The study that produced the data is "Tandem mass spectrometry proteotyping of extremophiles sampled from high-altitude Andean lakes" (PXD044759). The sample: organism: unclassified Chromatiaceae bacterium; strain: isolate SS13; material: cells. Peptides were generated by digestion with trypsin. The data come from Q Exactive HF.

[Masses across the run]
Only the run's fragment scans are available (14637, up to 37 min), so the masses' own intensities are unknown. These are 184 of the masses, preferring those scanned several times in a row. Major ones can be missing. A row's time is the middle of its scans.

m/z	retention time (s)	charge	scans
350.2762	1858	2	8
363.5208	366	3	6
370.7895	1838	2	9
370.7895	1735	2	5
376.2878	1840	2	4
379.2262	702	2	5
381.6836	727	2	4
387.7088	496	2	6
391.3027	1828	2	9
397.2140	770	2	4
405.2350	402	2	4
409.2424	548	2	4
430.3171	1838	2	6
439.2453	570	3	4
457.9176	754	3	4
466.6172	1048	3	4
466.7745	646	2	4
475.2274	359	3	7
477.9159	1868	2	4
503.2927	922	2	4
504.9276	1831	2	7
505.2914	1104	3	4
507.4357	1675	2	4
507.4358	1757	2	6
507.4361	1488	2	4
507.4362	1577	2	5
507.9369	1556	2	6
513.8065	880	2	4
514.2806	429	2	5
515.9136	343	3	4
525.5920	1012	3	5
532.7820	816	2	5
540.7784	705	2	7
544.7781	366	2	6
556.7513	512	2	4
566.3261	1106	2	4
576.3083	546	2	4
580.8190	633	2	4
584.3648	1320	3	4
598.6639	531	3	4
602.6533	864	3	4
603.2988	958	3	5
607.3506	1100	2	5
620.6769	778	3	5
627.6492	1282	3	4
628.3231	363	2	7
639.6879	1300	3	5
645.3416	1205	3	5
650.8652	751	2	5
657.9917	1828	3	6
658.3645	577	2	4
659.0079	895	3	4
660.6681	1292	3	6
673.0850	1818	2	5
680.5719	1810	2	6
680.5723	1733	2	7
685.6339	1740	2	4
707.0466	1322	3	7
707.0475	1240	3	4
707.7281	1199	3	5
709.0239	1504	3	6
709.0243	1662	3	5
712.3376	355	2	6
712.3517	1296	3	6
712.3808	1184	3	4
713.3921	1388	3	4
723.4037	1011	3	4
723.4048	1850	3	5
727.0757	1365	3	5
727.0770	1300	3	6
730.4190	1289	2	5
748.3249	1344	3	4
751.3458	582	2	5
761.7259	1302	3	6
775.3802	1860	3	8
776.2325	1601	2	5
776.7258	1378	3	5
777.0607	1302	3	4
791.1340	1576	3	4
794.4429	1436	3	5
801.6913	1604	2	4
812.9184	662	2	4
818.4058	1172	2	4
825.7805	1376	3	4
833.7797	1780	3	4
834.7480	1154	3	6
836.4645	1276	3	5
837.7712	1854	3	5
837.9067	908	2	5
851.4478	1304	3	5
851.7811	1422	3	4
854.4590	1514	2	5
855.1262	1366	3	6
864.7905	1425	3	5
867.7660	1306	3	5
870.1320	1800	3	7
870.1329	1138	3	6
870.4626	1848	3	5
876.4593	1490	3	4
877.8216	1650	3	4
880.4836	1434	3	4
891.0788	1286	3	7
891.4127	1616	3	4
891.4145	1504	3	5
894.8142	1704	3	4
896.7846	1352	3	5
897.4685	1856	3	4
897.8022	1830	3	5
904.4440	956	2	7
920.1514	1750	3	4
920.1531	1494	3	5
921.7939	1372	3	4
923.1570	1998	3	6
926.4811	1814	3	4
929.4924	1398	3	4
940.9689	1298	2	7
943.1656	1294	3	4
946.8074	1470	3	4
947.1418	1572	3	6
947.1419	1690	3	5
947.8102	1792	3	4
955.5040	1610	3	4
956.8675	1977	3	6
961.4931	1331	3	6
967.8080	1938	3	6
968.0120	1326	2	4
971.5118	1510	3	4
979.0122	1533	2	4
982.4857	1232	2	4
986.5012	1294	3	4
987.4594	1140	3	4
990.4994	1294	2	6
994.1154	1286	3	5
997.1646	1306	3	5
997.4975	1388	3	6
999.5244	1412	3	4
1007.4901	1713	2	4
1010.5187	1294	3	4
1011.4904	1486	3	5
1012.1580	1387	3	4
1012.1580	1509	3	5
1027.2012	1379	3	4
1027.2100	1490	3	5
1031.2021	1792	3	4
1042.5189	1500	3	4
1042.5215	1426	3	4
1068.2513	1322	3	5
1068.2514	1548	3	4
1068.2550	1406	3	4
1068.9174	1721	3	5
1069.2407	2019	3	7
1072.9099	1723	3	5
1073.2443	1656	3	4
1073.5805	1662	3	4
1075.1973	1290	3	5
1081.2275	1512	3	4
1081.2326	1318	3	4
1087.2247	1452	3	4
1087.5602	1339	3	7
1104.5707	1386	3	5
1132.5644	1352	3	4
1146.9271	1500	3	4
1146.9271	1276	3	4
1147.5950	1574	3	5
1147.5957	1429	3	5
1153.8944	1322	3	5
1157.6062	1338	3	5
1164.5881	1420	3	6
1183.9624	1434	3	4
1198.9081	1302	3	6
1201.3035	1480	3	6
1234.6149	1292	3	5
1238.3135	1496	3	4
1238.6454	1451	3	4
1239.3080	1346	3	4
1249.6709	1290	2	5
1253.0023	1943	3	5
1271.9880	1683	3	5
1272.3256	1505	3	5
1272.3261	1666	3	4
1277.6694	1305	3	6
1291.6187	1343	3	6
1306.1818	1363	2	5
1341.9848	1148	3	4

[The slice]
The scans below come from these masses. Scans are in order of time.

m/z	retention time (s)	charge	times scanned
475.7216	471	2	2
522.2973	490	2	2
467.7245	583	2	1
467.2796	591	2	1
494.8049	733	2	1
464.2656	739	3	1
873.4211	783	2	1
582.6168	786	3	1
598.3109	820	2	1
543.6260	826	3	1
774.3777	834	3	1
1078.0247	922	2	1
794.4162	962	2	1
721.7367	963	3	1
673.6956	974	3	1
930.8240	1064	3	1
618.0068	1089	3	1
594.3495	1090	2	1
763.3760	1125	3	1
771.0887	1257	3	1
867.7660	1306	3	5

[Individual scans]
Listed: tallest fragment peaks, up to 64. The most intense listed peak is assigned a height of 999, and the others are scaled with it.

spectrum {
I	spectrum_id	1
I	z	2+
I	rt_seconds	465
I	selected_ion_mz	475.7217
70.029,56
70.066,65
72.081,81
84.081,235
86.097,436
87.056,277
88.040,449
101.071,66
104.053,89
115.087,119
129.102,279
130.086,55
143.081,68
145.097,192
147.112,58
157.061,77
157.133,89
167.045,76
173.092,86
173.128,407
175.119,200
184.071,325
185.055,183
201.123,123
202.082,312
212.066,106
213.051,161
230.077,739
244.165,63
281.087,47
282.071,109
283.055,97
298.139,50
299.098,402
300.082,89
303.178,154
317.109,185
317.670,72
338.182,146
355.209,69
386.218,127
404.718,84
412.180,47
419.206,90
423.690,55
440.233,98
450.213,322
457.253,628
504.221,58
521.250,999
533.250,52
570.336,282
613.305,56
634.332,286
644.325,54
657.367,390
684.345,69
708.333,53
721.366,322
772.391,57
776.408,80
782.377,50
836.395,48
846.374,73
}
Candidate: NDSLAM(+15.99)QR (99%)
Ion assignments:
mz,ion
175.119,y1 +R
303.178,y2 +Q
450.213,y3 +M(+15.99)
521.250,y4 +A
634.332,y5 +L
317.670,y5²⁺
721.366,y6 +S
836.395,y7 +D
230.077,b2 +ND
317.109,b3 +S
386.218,y3-CH4SO
457.253,y4-CH4SO
504.221,y4-NH3
570.336,y5-CH4SO
657.367,y6-CH4SO
772.391,y7-CH4SO
212.066,b2-H2O
213.051,b2-NH3
299.098,b3-H2O
300.082,b3-NH3
412.180,b4-H2O
87.056,a1
202.082,a2
173.128,int SL-CO
201.123,int SL
86.097,immonium L/I
88.040,immonium D
101.071,immonium Q
104.053,immonium M

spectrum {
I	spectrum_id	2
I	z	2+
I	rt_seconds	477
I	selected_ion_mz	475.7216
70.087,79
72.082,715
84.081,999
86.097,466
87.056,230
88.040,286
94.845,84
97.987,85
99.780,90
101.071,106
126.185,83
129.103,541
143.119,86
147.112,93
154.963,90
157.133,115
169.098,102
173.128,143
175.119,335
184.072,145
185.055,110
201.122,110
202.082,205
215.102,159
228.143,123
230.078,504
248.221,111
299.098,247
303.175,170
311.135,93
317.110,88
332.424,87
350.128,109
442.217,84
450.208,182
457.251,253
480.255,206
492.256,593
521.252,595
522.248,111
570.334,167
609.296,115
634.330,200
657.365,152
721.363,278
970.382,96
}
Same precursor as scan 1 and at about the same time. The peaks in common include that scan's b2, b3, y1, y2, y3, y4, y5 and y6.
Candidate: NDSLAM(+15.99)QR (99%)
Ion assignments:
mz,ion
175.119,y1 +R
303.175,y2 +Q
450.208,y3 +M(+15.99)
521.252,y4 +A
634.330,y5 +L
721.363,y6 +S
230.078,b2 +ND
317.110,b3 +S
457.251,y4-CH4SO
570.334,y5-CH4SO
657.365,y6-CH4SO
299.098,b3-H2O
87.056,a1
202.082,a2
86.097,immonium L/I
88.040,immonium D
101.071,immonium Q

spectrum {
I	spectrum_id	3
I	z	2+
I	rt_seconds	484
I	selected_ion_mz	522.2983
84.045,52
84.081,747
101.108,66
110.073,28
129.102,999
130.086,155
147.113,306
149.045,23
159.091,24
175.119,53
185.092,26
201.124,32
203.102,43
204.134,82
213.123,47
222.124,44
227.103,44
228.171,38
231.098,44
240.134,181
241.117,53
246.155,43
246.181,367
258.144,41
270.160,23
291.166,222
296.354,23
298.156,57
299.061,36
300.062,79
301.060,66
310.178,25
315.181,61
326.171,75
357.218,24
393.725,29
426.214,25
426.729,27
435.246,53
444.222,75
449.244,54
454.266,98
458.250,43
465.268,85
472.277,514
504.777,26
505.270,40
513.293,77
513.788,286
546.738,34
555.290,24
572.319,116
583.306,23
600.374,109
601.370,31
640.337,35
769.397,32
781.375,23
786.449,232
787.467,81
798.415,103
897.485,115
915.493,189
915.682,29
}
Candidate: KEWKPEVK (99%)
Ion assignments:
mz,ion
147.113,y1 +K
246.181,y2 +V
472.277,y4 +PE
600.374,y5 +K
786.449,y6 +W
393.725,y6²⁺
915.493,y7 +E
458.250,y7²⁺
258.144,b2 +KE
444.222,b3 +W
572.319,b4 +K
798.415,b6 +PE
897.485,b7 +V
449.244,b7²⁺
129.102,y1-H2O
130.086,y1-NH3
228.171,y2-H2O
357.218,y3-H2O
454.266,y4-H2O
240.134,b2-H2O
241.117,b2-NH3
426.214,b3-H2O
555.290,b4-NH3
101.108,a1
513.293,p-H2O²⁺
513.788,p-NH3²⁺
227.103,int PE
315.181,int WK
326.171,int PEV
84.045,immonium E-H2O
84.081,immonium K-NH3
159.091,immonium W

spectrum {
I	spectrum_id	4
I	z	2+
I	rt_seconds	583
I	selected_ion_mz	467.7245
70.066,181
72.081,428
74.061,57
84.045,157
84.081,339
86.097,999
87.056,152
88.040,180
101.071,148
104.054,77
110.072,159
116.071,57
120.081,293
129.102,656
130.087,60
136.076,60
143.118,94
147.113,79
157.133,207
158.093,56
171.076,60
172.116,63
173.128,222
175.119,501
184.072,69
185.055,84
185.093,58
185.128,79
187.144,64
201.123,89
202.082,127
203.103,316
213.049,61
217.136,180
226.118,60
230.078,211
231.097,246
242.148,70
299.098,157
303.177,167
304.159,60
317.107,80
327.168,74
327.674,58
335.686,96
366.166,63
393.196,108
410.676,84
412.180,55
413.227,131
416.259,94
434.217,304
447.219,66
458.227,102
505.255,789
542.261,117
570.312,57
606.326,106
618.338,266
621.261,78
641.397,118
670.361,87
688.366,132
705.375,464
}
Compared with scan 2, the neutral mass is about 15.99 Da lighter. Shared peaks include scan 2's b2, b3, y1 and y2. Shifted by that mass: scan 2's y3 to 434.217, y4 to 505.255, y5 to 618.338, y6 to 705.375.
Candidate: NDSLAMQR (99%)
Ion assignments:
mz,ion
175.119,y1 +R
303.177,y2 +Q
434.217,y3 +M
505.255,y4 +A
618.338,y5 +L
705.375,y6 +S
230.078,b2 +ND
317.107,b3 +S
158.093,y1-NH3
213.049,b2-NH3
299.098,b3-H2O
412.180,b4-H2O
87.056,a1
202.082,a2
157.133,int LA-CO
173.128,int SL-CO
185.128,int LA
201.123,int SL
84.045,immonium Q-NH3
86.097,immonium L/I
88.040,immonium D
101.071,immonium Q
104.054,immonium M

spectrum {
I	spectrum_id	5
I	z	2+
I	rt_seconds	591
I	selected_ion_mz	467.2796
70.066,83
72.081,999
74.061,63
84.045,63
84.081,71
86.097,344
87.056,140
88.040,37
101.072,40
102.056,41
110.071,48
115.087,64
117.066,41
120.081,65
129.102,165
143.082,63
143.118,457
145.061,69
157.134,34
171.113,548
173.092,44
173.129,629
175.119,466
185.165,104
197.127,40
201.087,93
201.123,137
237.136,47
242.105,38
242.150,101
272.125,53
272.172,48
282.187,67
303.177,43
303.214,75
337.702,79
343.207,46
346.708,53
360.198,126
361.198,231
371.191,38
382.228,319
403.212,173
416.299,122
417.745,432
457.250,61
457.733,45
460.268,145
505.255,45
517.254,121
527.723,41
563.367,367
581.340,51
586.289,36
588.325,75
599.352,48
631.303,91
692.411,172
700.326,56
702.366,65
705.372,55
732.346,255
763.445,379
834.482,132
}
Candidate: VAAEFIKR (99%)
Ion assignments:
mz,ion
175.119,y1 +R
303.214,y2 +K
416.299,y3 +I
563.367,y4 +F
282.187,y4²⁺
692.411,y5 +E
346.708,y5²⁺
763.445,y6 +A
382.228,y6²⁺
834.482,y7 +A
417.745,y7²⁺
171.113,b2 +VA
242.150,b3 +A
371.191,b4 +E
337.702,y5-H2O²⁺
143.118,a2
115.087,int AA-CO
143.082,int AA
173.092,int AE-CO
201.087,int AE
272.125,int AAE
72.081,immonium V
84.045,immonium E-H2O
84.081,immonium K-NH3
86.097,immonium L/I
102.056,immonium E
120.081,immonium F

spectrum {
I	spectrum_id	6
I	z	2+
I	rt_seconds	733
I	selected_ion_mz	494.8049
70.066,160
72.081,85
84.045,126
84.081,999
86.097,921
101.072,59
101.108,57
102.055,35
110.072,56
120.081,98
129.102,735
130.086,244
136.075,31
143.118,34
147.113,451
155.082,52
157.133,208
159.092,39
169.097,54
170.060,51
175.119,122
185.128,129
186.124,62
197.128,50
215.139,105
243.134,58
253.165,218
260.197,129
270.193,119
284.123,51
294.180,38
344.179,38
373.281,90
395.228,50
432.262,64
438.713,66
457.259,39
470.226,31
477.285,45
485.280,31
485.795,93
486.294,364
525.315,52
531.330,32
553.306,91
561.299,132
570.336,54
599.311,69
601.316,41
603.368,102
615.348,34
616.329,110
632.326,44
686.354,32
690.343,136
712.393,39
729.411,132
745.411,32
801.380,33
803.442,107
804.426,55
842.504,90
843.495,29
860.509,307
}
Candidate: KGSITELLK (99%)
Ion assignments:
mz,ion
147.113,y1 +K
260.197,y2 +L
373.281,y3 +L
603.368,y5 +TE
860.509,y8 +GSI
186.124,b2 +KG
616.329,b6
729.411,b7 +L
842.504,b8 +L
129.102,y1-H2O
130.086,y1-NH3
169.097,b2-NH3
599.311,b6-NH3
712.393,b7-NH3
101.108,a1
485.795,p-H2O²⁺
486.294,p-NH3²⁺
197.128,int IT-H2O
215.139,int IT
243.134,int EL
344.179,int ITE
84.045,immonium E-H2O
84.081,immonium K-NH3
86.097,immonium L/I
102.055,immonium E

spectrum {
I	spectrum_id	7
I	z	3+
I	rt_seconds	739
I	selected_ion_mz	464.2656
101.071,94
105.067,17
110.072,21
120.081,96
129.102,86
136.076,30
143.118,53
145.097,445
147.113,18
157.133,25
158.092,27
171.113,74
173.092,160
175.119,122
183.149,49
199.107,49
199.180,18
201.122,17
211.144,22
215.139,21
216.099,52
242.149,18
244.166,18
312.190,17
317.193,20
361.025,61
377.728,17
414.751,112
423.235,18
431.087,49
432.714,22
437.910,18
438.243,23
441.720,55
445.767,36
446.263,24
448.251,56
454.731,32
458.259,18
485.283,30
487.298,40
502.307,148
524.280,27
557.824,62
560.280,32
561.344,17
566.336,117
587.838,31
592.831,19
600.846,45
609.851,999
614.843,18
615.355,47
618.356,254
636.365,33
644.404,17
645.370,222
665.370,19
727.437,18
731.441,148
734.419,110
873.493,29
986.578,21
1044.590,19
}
Candidate: TASQIRPLTFTR (95%)
Ion assignments:
mz,ion
175.119,y1 +R
423.235,y3 +FT
524.280,y4 +T
734.419,y6 +PL
445.767,y7²⁺ +R
502.307,y8²⁺ +I
566.336,y9²⁺ +Q
609.851,y10²⁺ +S
645.370,y11²⁺ +A
173.092,b2 +TA
158.092,y1-NH3
873.493,y7-NH3
986.578,y8-NH3
557.824,y9-NH3²⁺
600.846,y10-H2O²⁺
636.365,y11-H2O²⁺
145.097,a2
458.259,p-H2O³⁺
183.149,int PL-CO
211.144,int PL
215.139,int LT
216.099,int SQ
242.149,int QI
312.190,int PLT
485.283,int SQIR
101.071,immonium Q
120.081,immonium F

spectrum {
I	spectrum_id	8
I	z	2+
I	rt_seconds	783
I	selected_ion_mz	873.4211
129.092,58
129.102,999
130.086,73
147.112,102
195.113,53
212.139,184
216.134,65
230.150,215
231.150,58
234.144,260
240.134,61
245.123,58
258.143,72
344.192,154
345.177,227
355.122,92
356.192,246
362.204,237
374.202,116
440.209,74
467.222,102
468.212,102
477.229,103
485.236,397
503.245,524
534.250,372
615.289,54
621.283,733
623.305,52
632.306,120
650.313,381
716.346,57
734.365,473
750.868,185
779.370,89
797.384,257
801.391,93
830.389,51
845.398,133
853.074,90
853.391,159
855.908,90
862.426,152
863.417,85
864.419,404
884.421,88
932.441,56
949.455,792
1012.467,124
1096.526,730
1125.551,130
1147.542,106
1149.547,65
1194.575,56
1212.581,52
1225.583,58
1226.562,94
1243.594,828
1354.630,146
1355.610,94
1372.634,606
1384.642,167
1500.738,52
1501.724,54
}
Candidate: SGTKEFFSQLSGDQSK (99%)
Ion assignments:
mz,ion
147.112,y1 +K
234.144,y2 +S
362.204,y3 +Q
477.229,y4 +D
534.250,y5 +G
621.283,y6 +S
734.365,y7 +L
862.426,y8 +Q
949.455,y9 +S
1096.526,y10 +F
1243.594,y11 +F
1372.634,y12 +E
1500.738,y13 +K
750.868,y13²⁺
801.391,y14²⁺ +T
374.202,b4
503.245,b5 +E
650.313,b6 +F
797.384,b7 +F
884.421,b8 +S
1012.467,b9 +Q
1125.551,b10 +L
1212.581,b11 +S
1384.642,b13 +GD
129.102,y1-H2O
130.086,y1-NH3
216.134,y2-H2O
344.192,y3-H2O
345.177,y3-NH3
845.398,y8-NH3
1225.583,y11-H2O
1226.562,y11-NH3
1354.630,y12-H2O
1355.610,y12-NH3
356.192,b4-H2O
485.236,b5-H2O
632.306,b6-H2O
779.370,b7-H2O
1194.575,b11-H2O
864.419,p-H2O²⁺
212.139,int TK-H2O
230.150,int TK
240.134,int KE-H2O
258.143,int KE

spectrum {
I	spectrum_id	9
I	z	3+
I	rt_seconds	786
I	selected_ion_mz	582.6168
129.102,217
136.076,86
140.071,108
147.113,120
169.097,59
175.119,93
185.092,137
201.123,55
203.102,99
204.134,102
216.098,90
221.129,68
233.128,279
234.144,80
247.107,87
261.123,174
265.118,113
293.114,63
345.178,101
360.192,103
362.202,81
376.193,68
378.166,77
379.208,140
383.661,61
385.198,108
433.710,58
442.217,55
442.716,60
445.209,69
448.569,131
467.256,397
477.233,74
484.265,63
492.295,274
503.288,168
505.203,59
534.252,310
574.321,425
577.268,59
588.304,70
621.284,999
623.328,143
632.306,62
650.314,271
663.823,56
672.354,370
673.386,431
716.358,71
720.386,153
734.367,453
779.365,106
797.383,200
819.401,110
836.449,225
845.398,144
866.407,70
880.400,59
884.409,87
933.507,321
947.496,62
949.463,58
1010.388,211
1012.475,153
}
Same neutral mass as scan 8, at another charge and at about the same time. Recurring here: scan 8's y1, y2, y3, y4, y5, y6, y7 and y9.
Candidate: SGTKEFFSQLSGDQSK (99%)
Ion assignments:
mz,ion
147.113,y1 +K
234.144,y2 +S
362.202,y3 +Q
477.233,y4 +D
534.252,y5 +G
621.284,y6 +S
734.367,y7 +L
949.463,y9 +SQ
650.314,b6
797.383,b7 +F
884.409,b8 +S
442.716,b8²⁺
1012.475,b9 +Q
129.102,y1-H2O
345.178,y3-NH3
716.358,y7-H2O
845.398,y8-NH3
632.306,b6-H2O
779.365,b7-H2O
866.407,b8-H2O
433.710,b8-H2O²⁺

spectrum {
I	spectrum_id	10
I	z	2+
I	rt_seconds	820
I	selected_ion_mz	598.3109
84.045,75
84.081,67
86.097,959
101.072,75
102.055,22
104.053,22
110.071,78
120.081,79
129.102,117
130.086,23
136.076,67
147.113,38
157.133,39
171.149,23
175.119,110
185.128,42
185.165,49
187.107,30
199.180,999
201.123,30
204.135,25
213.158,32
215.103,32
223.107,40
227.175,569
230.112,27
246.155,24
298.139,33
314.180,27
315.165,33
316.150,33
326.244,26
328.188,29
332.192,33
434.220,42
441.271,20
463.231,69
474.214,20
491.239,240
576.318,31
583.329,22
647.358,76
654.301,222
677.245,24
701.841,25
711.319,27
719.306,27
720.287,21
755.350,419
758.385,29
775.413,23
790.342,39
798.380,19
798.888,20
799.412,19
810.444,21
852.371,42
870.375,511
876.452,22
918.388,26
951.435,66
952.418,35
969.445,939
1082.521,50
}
Candidate: IIVDTYGGMAR (99%)
Ion assignments:
mz,ion
175.119,y1 +R
246.155,y2 +A
434.220,y4 +GM
491.239,y5 +G
654.301,y6 +Y
755.350,y7 +T
870.375,y8 +D
969.445,y9 +V
1082.521,y10 +I
227.175,b2 +II
326.244,b3 +V
441.271,b4 +D
474.214,y5-NH3
852.371,y8-H2O
951.435,y9-H2O
952.418,y9-NH3
199.180,a2
185.165,int IV-CO
187.107,int VD-CO
213.158,int IV
215.103,int VD
298.139,int VDT-H2O
316.150,int VDT
328.188,int IVD
86.097,immonium L/I
104.053,immonium M
136.076,immonium Y

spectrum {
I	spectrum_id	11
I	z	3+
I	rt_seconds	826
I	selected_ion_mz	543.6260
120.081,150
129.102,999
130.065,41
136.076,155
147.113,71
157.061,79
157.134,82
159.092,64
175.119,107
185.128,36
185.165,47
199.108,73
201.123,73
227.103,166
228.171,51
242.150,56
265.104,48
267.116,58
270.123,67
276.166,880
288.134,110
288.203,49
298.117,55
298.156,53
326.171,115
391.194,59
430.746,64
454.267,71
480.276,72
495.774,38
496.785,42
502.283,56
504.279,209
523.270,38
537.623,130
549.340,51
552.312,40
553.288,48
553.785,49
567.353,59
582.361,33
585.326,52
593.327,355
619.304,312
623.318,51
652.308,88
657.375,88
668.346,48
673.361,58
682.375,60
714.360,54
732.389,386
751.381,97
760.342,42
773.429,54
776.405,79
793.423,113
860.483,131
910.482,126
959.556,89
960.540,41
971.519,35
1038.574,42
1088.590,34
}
Candidate: EWKPEVKLDLDTR (99%)
Ion assignments:
mz,ion
175.119,y1 +R
276.166,y2 +T
391.194,y3 +D
504.279,y4 +L
619.304,y5 +D
732.389,y6 +L
860.483,y7 +K
430.746,y7²⁺
959.556,y8 +V
480.276,y8²⁺
1088.590,y9 +E
593.327,y10²⁺ +P
657.375,y11²⁺ +K
298.117,b2-H2O
523.270,b4-H2O
652.308,b5-H2O
751.381,b6-H2O
496.785,b8-H2O²⁺
668.346,b11-H2O²⁺
288.134,a2
537.623,p-H2O³⁺
199.108,int PE-CO
227.103,int PE
228.171,int VK
326.171,int PEV
454.267,int KPEV
567.353,int PEVKL
682.375,int PEVKLD
159.092,immonium W

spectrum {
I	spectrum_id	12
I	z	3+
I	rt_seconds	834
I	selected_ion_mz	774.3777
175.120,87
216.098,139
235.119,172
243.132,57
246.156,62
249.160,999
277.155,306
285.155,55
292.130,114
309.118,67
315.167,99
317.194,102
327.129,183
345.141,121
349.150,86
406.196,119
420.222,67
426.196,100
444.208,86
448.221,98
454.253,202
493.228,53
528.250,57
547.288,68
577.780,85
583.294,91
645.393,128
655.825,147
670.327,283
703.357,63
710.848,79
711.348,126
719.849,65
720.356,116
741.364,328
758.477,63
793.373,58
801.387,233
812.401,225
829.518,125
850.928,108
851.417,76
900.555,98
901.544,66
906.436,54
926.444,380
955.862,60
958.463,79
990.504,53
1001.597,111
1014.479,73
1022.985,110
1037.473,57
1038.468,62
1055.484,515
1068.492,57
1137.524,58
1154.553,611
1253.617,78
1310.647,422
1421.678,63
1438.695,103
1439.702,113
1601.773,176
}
Candidate: YIESQVYQGVVENAASEHAAR (99%)
Ion assignments:
mz,ion
175.120,y1 +R
246.156,y2 +A
317.194,y3 +A
454.253,y4 +H
583.294,y5 +E
670.327,y6 +S
741.364,y7 +A
812.401,y8 +A
926.444,y9 +N
1055.484,y10 +E
528.250,y10²⁺
1154.553,y11 +V
577.780,y11²⁺
1253.617,y12 +V
1310.647,y13 +G
655.825,y13²⁺
1438.695,y14 +Q
719.849,y14²⁺
1601.773,y15 +Y
801.387,y15²⁺
850.928,y16²⁺ +V
958.463,y18²⁺ +SQ
1022.985,y19²⁺ +E
277.155,b2 +YI
406.196,b3 +E
493.228,b4 +S
720.356,b6 +QV
1068.492,b9 +YQG
1037.473,y10-H2O
1137.524,y11-NH3
1421.678,y14-NH3
710.848,y14-H2O²⁺
711.348,y14-NH3²⁺
906.436,y17-NH3²⁺
1014.479,y19-NH3²⁺
249.160,a2
216.098,int SQ
243.132,int IE
285.155,int QGV
292.130,int YQ
315.167,int SQV
327.129,int ESQ-H2O
345.141,int ESQ
349.150,int YQG
444.208,int ESQV
448.221,int VYQG
1038.468,y10-H2O iso1
1439.702,y14 iso1

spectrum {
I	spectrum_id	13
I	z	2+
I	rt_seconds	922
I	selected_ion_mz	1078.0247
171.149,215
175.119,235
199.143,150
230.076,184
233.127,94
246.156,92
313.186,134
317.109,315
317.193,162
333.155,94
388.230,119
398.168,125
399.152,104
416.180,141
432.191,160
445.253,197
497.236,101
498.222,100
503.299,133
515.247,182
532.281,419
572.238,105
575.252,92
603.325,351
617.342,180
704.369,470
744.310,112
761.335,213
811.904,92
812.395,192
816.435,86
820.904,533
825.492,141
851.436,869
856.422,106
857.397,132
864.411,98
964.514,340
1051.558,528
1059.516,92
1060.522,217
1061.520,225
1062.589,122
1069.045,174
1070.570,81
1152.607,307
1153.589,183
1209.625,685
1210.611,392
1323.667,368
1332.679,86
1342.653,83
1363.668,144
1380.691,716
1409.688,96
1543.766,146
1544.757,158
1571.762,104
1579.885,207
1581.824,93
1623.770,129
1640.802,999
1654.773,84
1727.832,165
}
Candidate: VVNDSPYGNGTSIFTASGAAAR (99%)
Ion assignments:
mz,ion
175.119,y1 +R
246.156,y2 +A
317.193,y3 +A
388.230,y4 +A
445.253,y5 +G
532.281,y6 +S
603.325,y7 +A
704.369,y8 +T
851.436,y9 +F
964.514,y10 +I
1051.558,y11 +S
1152.607,y12 +T
1209.625,y13 +G
1323.667,y14 +N
1380.691,y15 +G
1543.766,y16 +Y
1640.802,y17 +P
820.904,y17²⁺
1727.832,y18 +S
864.411,y18²⁺
199.143,b2 +VV
313.186,b3 +N
515.247,b5 +DS
1623.770,b16
1363.668,y15-NH3
811.904,y17-H2O²⁺
812.395,y17-NH3²⁺
497.236,b5-H2O
498.222,b5-NH3
171.149,a2
230.076,int ND
317.109,int NDS
416.180,int VNDS
432.191,int PYGN
1544.757,y16 iso1

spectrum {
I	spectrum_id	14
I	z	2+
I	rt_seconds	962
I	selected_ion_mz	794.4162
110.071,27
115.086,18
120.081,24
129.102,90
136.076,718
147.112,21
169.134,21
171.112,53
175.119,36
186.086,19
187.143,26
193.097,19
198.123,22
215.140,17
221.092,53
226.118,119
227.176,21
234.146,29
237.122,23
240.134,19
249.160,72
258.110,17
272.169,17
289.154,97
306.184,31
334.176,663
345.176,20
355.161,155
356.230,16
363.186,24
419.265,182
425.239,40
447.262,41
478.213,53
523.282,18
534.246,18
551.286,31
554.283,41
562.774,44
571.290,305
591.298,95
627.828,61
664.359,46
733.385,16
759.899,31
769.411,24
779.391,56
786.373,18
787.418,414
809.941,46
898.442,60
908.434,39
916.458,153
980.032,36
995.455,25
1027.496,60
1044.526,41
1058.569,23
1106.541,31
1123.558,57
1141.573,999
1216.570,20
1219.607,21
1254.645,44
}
Candidate: IGYLPQEPVLDESK (99%)
Ion assignments:
mz,ion
147.112,y1 +K
234.146,y2 +S
363.186,y3 +E
478.213,y4 +D
591.298,y5 +L
787.418,y7 +PV
916.458,y8 +E
1044.526,y9 +Q
1141.573,y10 +P
571.290,y10²⁺
1254.645,y11 +L
627.828,y11²⁺
171.112,b2 +IG
334.176,b3 +Y
447.262,b4 +L
129.102,y1-H2O
345.176,y3-H2O
769.411,y7-H2O
898.442,y8-H2O
1027.496,y9-NH3
1123.558,y10-H2O
562.774,y10-NH3²⁺
306.184,a3
419.265,a4
193.097,int GY-CO
198.123,int PQ-CO
221.092,int GY
226.118,int PQ
258.110,int QE
355.161,int PQE
425.239,int PVLD
551.286,int PQEPV
554.283,int PVLDE
136.076,immonium Y

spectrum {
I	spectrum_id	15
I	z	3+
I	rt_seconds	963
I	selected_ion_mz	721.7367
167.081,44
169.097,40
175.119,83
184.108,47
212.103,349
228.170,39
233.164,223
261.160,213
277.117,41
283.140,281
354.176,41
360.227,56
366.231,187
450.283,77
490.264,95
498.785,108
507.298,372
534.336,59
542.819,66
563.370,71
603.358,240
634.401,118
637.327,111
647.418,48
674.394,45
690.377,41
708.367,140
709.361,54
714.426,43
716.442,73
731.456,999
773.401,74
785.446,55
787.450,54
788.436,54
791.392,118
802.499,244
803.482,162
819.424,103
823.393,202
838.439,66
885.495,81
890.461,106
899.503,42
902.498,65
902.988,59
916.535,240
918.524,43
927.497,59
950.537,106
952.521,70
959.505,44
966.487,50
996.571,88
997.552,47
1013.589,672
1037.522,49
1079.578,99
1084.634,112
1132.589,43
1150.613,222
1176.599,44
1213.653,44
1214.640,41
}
Candidate: IFVKDISFEAPNAPAIFRK (99%)
Ion assignments:
mz,ion
450.283,y3 +FRK
563.370,y4 +I
634.401,y5 +A
731.456,y6 +P
366.231,y6²⁺
802.499,y7 +A
916.535,y8 +N
1013.589,y9 +P
507.298,y9²⁺
1084.634,y10 +A
542.819,y10²⁺
1213.653,y11 +E
838.439,y15²⁺
902.498,y16²⁺ +K
261.160,b2 +IF
360.227,b3 +V
603.358,b5 +KD
716.442,b6 +I
803.482,b7 +S
950.537,b8 +F
1079.578,b9 +E
1150.613,b10 +A
714.426,y6-NH3
899.503,y8-NH3
996.571,y9-NH3
498.785,y9-NH3²⁺
785.446,b7-H2O
1132.589,b10-H2O
708.367,b13-NH3²⁺
233.164,a2
169.097,int AP
184.108,int PN-CO
212.103,int PN
228.170,int VK
277.117,int FE
283.140,int APN
354.176,int APNA
490.264,int FVKD

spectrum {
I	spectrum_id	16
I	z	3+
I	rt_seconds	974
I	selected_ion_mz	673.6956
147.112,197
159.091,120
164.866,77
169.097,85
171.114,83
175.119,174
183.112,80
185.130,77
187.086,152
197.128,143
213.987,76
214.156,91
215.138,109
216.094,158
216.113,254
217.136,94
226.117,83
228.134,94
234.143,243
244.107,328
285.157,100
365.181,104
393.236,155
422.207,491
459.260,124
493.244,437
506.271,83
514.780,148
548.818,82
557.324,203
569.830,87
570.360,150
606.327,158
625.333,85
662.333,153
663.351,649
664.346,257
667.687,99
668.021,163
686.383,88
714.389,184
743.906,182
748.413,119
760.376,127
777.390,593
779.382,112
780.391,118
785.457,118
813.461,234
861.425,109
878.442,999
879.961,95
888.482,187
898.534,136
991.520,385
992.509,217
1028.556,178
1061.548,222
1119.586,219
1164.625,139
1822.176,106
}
Candidate: SWKDKVVGQLTNGLAGMSK (99%)
Ion assignments:
mz,ion
147.112,y1 +K
234.143,y2 +S
365.181,y3 +M
422.207,y4 +G
493.244,y5 +A
606.327,y6 +L
663.351,y7 +G
777.390,y8 +N
878.442,y9 +T
991.520,y10 +L
1119.586,y11 +Q
1028.556,b9
514.780,b9²⁺
760.376,y8-NH3
861.425,y9-NH3
506.271,b9-NH3²⁺
667.687,p-H2O³⁺
668.021,p-NH3³⁺
171.114,int GL
185.130,int LA
197.128,int LT-H2O
215.138,int LT
285.157,int VGQ
159.091,immonium W

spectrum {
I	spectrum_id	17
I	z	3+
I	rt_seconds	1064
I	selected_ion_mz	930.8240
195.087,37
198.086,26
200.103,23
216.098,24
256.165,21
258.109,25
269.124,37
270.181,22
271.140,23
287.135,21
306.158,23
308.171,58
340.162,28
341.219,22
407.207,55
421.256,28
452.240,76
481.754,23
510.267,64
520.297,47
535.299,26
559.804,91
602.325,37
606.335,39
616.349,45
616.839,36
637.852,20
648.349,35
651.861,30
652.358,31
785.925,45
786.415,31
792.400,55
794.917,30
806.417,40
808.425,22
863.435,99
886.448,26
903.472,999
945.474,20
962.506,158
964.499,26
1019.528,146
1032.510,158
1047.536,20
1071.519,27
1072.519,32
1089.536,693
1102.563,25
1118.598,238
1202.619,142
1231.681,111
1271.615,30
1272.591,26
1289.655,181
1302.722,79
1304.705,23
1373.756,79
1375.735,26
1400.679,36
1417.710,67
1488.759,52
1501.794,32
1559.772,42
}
Candidate: GHLINAGEAVGVIAAQSIGEPGTQLTMR (50%) / GHIINAGEAVGVIAAQSIGEPGTQLTMR (50%)
The I/L forms fit the peaks equally well.
Ion assignments under the best match:
mz,ion
306.158,y2 +MR
407.207,y3 +T
520.297,y4 +L
648.349,y5 +Q
806.417,y7 +GT
903.472,y8 +P
452.240,y8²⁺
1032.510,y9 +E
1089.536,y10 +G
1202.619,y11 +I
1289.655,y12 +S
1417.710,y13 +Q
1488.759,y14 +A
1559.772,y15 +A
195.087,b2 +GH
308.171,b3 +L
421.256,b4 +I
535.299,b5 +N
606.335,b6 +A
792.400,b8 +GE
863.435,b9 +A
962.506,b10 +V
481.754,b10²⁺
1019.528,b11 +G
510.267,b11²⁺
1118.598,b12 +V
559.804,b12²⁺
1231.681,b13 +I
616.349,b13²⁺
1302.722,b14 +A
651.861,b14²⁺
1373.756,b15 +A
1501.794,b16 +Q
794.917,b17²⁺ +S
886.448,y8-NH3
1071.519,y10-H2O
1072.519,y10-NH3
1400.679,y13-NH3
945.474,b10-NH3
785.925,b17-H2O²⁺
786.415,b17-NH3²⁺
198.086,int QS-H2O
200.103,int AQ
216.098,int QS
256.165,int VGV
258.109,int AGE
269.124,int AQS-H2O
270.181,int GVI
271.140,int AAQ
287.135,int AQS
341.219,int LIN
652.358,b14²⁺ iso1

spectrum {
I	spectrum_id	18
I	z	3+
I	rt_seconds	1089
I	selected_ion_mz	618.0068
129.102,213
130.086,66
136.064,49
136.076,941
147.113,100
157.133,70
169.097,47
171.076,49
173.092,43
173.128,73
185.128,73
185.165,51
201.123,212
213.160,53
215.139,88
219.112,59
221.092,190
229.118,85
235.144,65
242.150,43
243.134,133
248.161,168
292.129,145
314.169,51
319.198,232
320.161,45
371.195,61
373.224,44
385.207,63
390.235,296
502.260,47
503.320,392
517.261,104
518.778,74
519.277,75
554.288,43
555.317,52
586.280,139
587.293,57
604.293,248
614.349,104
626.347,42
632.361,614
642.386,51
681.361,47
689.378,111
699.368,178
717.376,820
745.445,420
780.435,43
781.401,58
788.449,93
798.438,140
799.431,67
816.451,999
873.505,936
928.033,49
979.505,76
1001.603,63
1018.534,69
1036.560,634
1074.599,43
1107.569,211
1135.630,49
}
Candidate: KSTAESIVYGALEIAATK (50%) / KSTAESIVYGALELAATK (50%)
The I/L forms fit the peaks equally well.
Ion assignments under the best match:
mz,ion
147.113,y1 +K
248.161,y2 +T
319.198,y3 +A
390.235,y4 +A
503.320,y5 +I
632.361,y6 +E
745.445,y7 +L
373.224,y7²⁺
873.505,y9 +GA
1036.560,y10 +Y
1135.630,y11 +V
517.261,b5
604.293,b6 +S
717.376,b7 +I
816.451,b8 +V
979.505,b9 +Y
1107.569,b11 +GA
554.288,b11²⁺
129.102,y1-H2O
130.086,y1-NH3
614.349,y6-H2O
371.195,b4-NH3
586.280,b6-H2O
699.368,b7-H2O
798.438,b8-H2O
689.378,a7
788.449,a8
157.133,int AL-CO
173.092,int TA
173.128,int SI-CO
185.128,int AL
185.165,int IV-CO
201.123,int SI
213.160,int IV
215.139,int LE-CO
221.092,int YG
242.150,int GAL
243.134,int LE
292.129,int YGA
314.169,int ALE
320.161,int VYG
385.207,int EIAA
136.076,immonium Y

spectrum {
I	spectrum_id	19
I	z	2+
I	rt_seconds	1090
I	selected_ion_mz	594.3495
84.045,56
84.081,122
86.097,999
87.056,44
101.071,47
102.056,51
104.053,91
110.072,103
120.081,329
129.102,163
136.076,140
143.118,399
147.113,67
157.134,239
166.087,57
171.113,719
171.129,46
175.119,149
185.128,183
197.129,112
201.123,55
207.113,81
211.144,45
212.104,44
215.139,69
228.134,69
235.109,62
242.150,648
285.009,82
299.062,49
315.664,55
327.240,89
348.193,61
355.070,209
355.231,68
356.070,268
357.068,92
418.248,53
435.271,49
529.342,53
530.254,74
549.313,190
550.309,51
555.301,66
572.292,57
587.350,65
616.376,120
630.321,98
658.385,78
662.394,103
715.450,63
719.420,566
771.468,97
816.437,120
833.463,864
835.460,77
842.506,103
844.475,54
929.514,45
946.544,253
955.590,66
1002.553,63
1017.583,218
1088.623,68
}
Candidate: VAALNGLNRLF (99%)
Ion assignments:
mz,ion
166.087,y1 +F
435.271,y3 +RL
549.313,y4 +N
662.394,y5 +L
719.420,y6 +G
833.463,y7 +N
946.544,y8 +L
1017.583,y9 +A
1088.623,y10 +A
171.113,b2 +VA
242.150,b3 +A
355.231,b4 +L
418.248,y3-NH3
816.437,y7-NH3
929.514,y8-NH3
143.118,a2
327.240,a4
157.134,int AL-CO
185.128,int AL
228.134,int LN
86.097,immonium L/I
87.056,immonium N
120.081,immonium F

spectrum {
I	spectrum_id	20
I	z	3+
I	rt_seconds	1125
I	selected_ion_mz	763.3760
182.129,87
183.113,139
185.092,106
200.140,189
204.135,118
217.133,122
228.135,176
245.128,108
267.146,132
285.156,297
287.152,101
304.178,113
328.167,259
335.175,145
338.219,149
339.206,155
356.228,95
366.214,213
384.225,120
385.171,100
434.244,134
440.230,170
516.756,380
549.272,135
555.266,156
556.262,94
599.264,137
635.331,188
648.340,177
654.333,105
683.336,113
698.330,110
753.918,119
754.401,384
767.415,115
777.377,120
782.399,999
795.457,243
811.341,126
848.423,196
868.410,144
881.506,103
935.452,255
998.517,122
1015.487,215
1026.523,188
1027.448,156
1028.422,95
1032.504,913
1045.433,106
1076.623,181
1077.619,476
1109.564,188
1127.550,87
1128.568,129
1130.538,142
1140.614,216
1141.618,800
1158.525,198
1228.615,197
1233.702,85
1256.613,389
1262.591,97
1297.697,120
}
Candidate: FRPSFFPFTEPSAEVDVMGK (99%)
Ion assignments:
mz,ion
204.135,y2 +GK
335.175,y3 +M
434.244,y4 +V
549.272,y5 +D
648.340,y6 +V
777.377,y7 +E
848.423,y8 +A
935.452,y9 +S
1032.504,y10 +P
516.756,y10²⁺
1262.591,y12 +TE
304.178,b2 +FR
635.331,b5 +PSF
782.399,b6 +F
440.230,b7²⁺ +P
1026.523,b8 +F
1256.613,b10 +TE
1015.487,y10-NH3
287.152,b2-NH3
1109.564,b9-H2O
754.401,a6
1228.615,a10
185.092,int PS
217.133,int FP-CO
245.128,int FP
385.171,int EPSA
599.264,int PSAEVD
Likely also present: QVGVPYIIVFM(+15.99)NK (2+), giving b2 228.135, b3 285.156, b4 384.225, y5 654.333, y6 767.415, y9 1140.614

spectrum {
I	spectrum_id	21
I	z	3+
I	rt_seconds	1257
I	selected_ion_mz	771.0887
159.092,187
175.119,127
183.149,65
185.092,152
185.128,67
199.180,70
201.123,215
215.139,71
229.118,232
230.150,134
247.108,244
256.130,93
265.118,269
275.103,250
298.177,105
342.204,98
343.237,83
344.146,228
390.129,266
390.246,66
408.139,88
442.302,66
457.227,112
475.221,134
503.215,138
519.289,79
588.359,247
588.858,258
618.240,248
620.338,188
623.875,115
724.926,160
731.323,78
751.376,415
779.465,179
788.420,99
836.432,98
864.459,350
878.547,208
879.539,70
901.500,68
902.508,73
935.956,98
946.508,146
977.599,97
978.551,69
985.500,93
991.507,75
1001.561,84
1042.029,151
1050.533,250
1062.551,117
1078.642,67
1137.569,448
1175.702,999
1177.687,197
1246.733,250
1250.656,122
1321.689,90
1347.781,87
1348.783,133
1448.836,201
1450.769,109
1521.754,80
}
Candidate: EYDLDLITTAPTVVYEVLKK at M+1 (90%)
Ion assignments:
mz,ion
779.465,y6
878.547,y7 +V
977.599,y8 +V
1078.642,y9 +T
1175.702,y10 +P
588.359,y10²⁺
1246.733,y11 +A
623.875,y11²⁺
1347.781,y12 +T
1448.836,y13 +T
724.926,y13²⁺
408.139,b3 +EYD
275.103,b2-H2O
390.129,b3-H2O
503.215,b4-H2O
618.240,b5-H2O
731.323,b6-H2O
265.118,a2
298.177,int PTV
342.204,int LDL
344.146,int DLD
457.227,int DLDL
588.858,y10²⁺ iso1
1348.783,y12 iso1

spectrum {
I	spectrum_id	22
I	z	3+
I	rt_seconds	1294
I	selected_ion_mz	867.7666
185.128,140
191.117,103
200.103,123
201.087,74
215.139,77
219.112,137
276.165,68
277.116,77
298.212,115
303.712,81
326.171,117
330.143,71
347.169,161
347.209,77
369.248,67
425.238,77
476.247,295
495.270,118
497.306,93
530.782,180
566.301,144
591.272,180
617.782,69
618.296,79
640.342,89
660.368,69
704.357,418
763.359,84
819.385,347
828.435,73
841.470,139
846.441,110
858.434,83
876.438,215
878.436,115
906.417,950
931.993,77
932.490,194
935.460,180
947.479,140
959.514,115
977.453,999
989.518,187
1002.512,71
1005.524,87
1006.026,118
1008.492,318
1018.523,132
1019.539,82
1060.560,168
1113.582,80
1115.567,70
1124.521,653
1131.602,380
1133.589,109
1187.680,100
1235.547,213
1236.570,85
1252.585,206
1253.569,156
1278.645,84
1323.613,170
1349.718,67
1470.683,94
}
Candidate: LALAQYSELAAFAQFASDLDEATR (99%)
Ion assignments:
mz,ion
276.165,y2 +TR
347.209,y3 +A
476.247,y4 +E
591.272,y5 +D
704.357,y6 +L
819.385,y7 +D
906.417,y8 +S
977.453,y9 +A
1124.521,y10 +F
1252.585,y11 +Q
1323.613,y12 +A
1470.683,y13 +F
185.128,b2 +LA
298.212,b3 +L
369.248,b4 +A
497.306,b5 +Q
660.368,b6 +Y
876.438,b8 +SE
989.518,b9 +L
1060.560,b10 +A
1131.602,b11 +A
1349.718,b13 +FA
1235.547,y11-NH3
617.782,y11-H2O²⁺
858.434,b8-H2O
1113.582,b11-H2O
191.117,int AF-CO
200.103,int AQ
201.087,int EA
219.112,int AF
347.169,int FAQ

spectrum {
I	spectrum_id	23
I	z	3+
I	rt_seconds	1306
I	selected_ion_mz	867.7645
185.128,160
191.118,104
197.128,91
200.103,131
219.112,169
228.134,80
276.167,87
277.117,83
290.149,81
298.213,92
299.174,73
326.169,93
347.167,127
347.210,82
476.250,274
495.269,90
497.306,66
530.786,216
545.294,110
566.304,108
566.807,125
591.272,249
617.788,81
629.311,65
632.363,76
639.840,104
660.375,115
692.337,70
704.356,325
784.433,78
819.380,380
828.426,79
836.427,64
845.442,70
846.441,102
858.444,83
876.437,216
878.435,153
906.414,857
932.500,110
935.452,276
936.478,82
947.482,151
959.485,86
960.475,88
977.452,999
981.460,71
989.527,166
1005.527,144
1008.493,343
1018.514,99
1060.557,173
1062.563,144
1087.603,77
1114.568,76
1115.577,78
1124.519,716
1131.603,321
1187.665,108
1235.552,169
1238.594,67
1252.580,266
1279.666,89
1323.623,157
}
Same precursor as scan 22 and at about the same time. Shared peaks include scan 22's y5, y6, y7, y8, y9, y10, y11 and y12.
Candidate: LALAQYSELAAFAQFASDLDEATR (99%)
Ion assignments:
mz,ion
276.167,y2 +TR
476.250,y4 +EA
591.272,y5 +D
704.356,y6 +L
819.380,y7 +D
906.414,y8 +S
977.452,y9 +A
1124.519,y10 +F
1252.580,y11 +Q
1323.623,y12 +A
185.128,b2 +LA
298.213,b3 +L
497.306,b5 +AQ
660.375,b6 +Y
876.437,b8 +SE
989.527,b9 +L
1060.557,b10 +A
1131.603,b11 +A
1235.552,y11-NH3
617.788,y11-H2O²⁺
858.444,b8-H2O
1114.568,b11-NH3
191.118,int AF-CO
200.103,int AQ
219.112,int AF
290.149,int AAF
1115.577,b11-NH3 iso1

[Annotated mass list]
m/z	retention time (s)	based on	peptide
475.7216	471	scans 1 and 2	NDSLAM(+15.99)QR
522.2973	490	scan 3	KEWKPEVK
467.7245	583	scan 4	NDSLAMQR
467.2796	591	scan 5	VAAEFIKR
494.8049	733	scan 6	KGSITELLK
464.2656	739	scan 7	TASQIRPLTFTR
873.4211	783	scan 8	SGTKEFFSQLSGDQSK
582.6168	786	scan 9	SGTKEFFSQLSGDQSK
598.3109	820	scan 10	IIVDTYGGMAR
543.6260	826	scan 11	EWKPEVKLDLDTR
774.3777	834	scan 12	YIESQVYQGVVENAASEHAAR
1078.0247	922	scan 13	VVNDSPYGNGTSIFTASGAAAR
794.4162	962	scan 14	IGYLPQEPVLDESK
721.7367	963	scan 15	IFVKDISFEAPNAPAIFRK
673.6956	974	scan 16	SWKDKVVGQLTNGLAGMSK
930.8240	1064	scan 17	GHLINAGEAVGVIAAQSIGEPGTQLTMR (I or L uncertain)
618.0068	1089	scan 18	KSTAESIVYGALEIAATK (I or L uncertain)
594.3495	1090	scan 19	VAALNGLNRLF
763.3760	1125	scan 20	FRPSFFPFTEPSAEVDVMGK
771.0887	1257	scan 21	EYDLDLITTAPTVVYEVLKK at M+1
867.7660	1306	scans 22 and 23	LALAQYSELAAFAQFASDLDEATR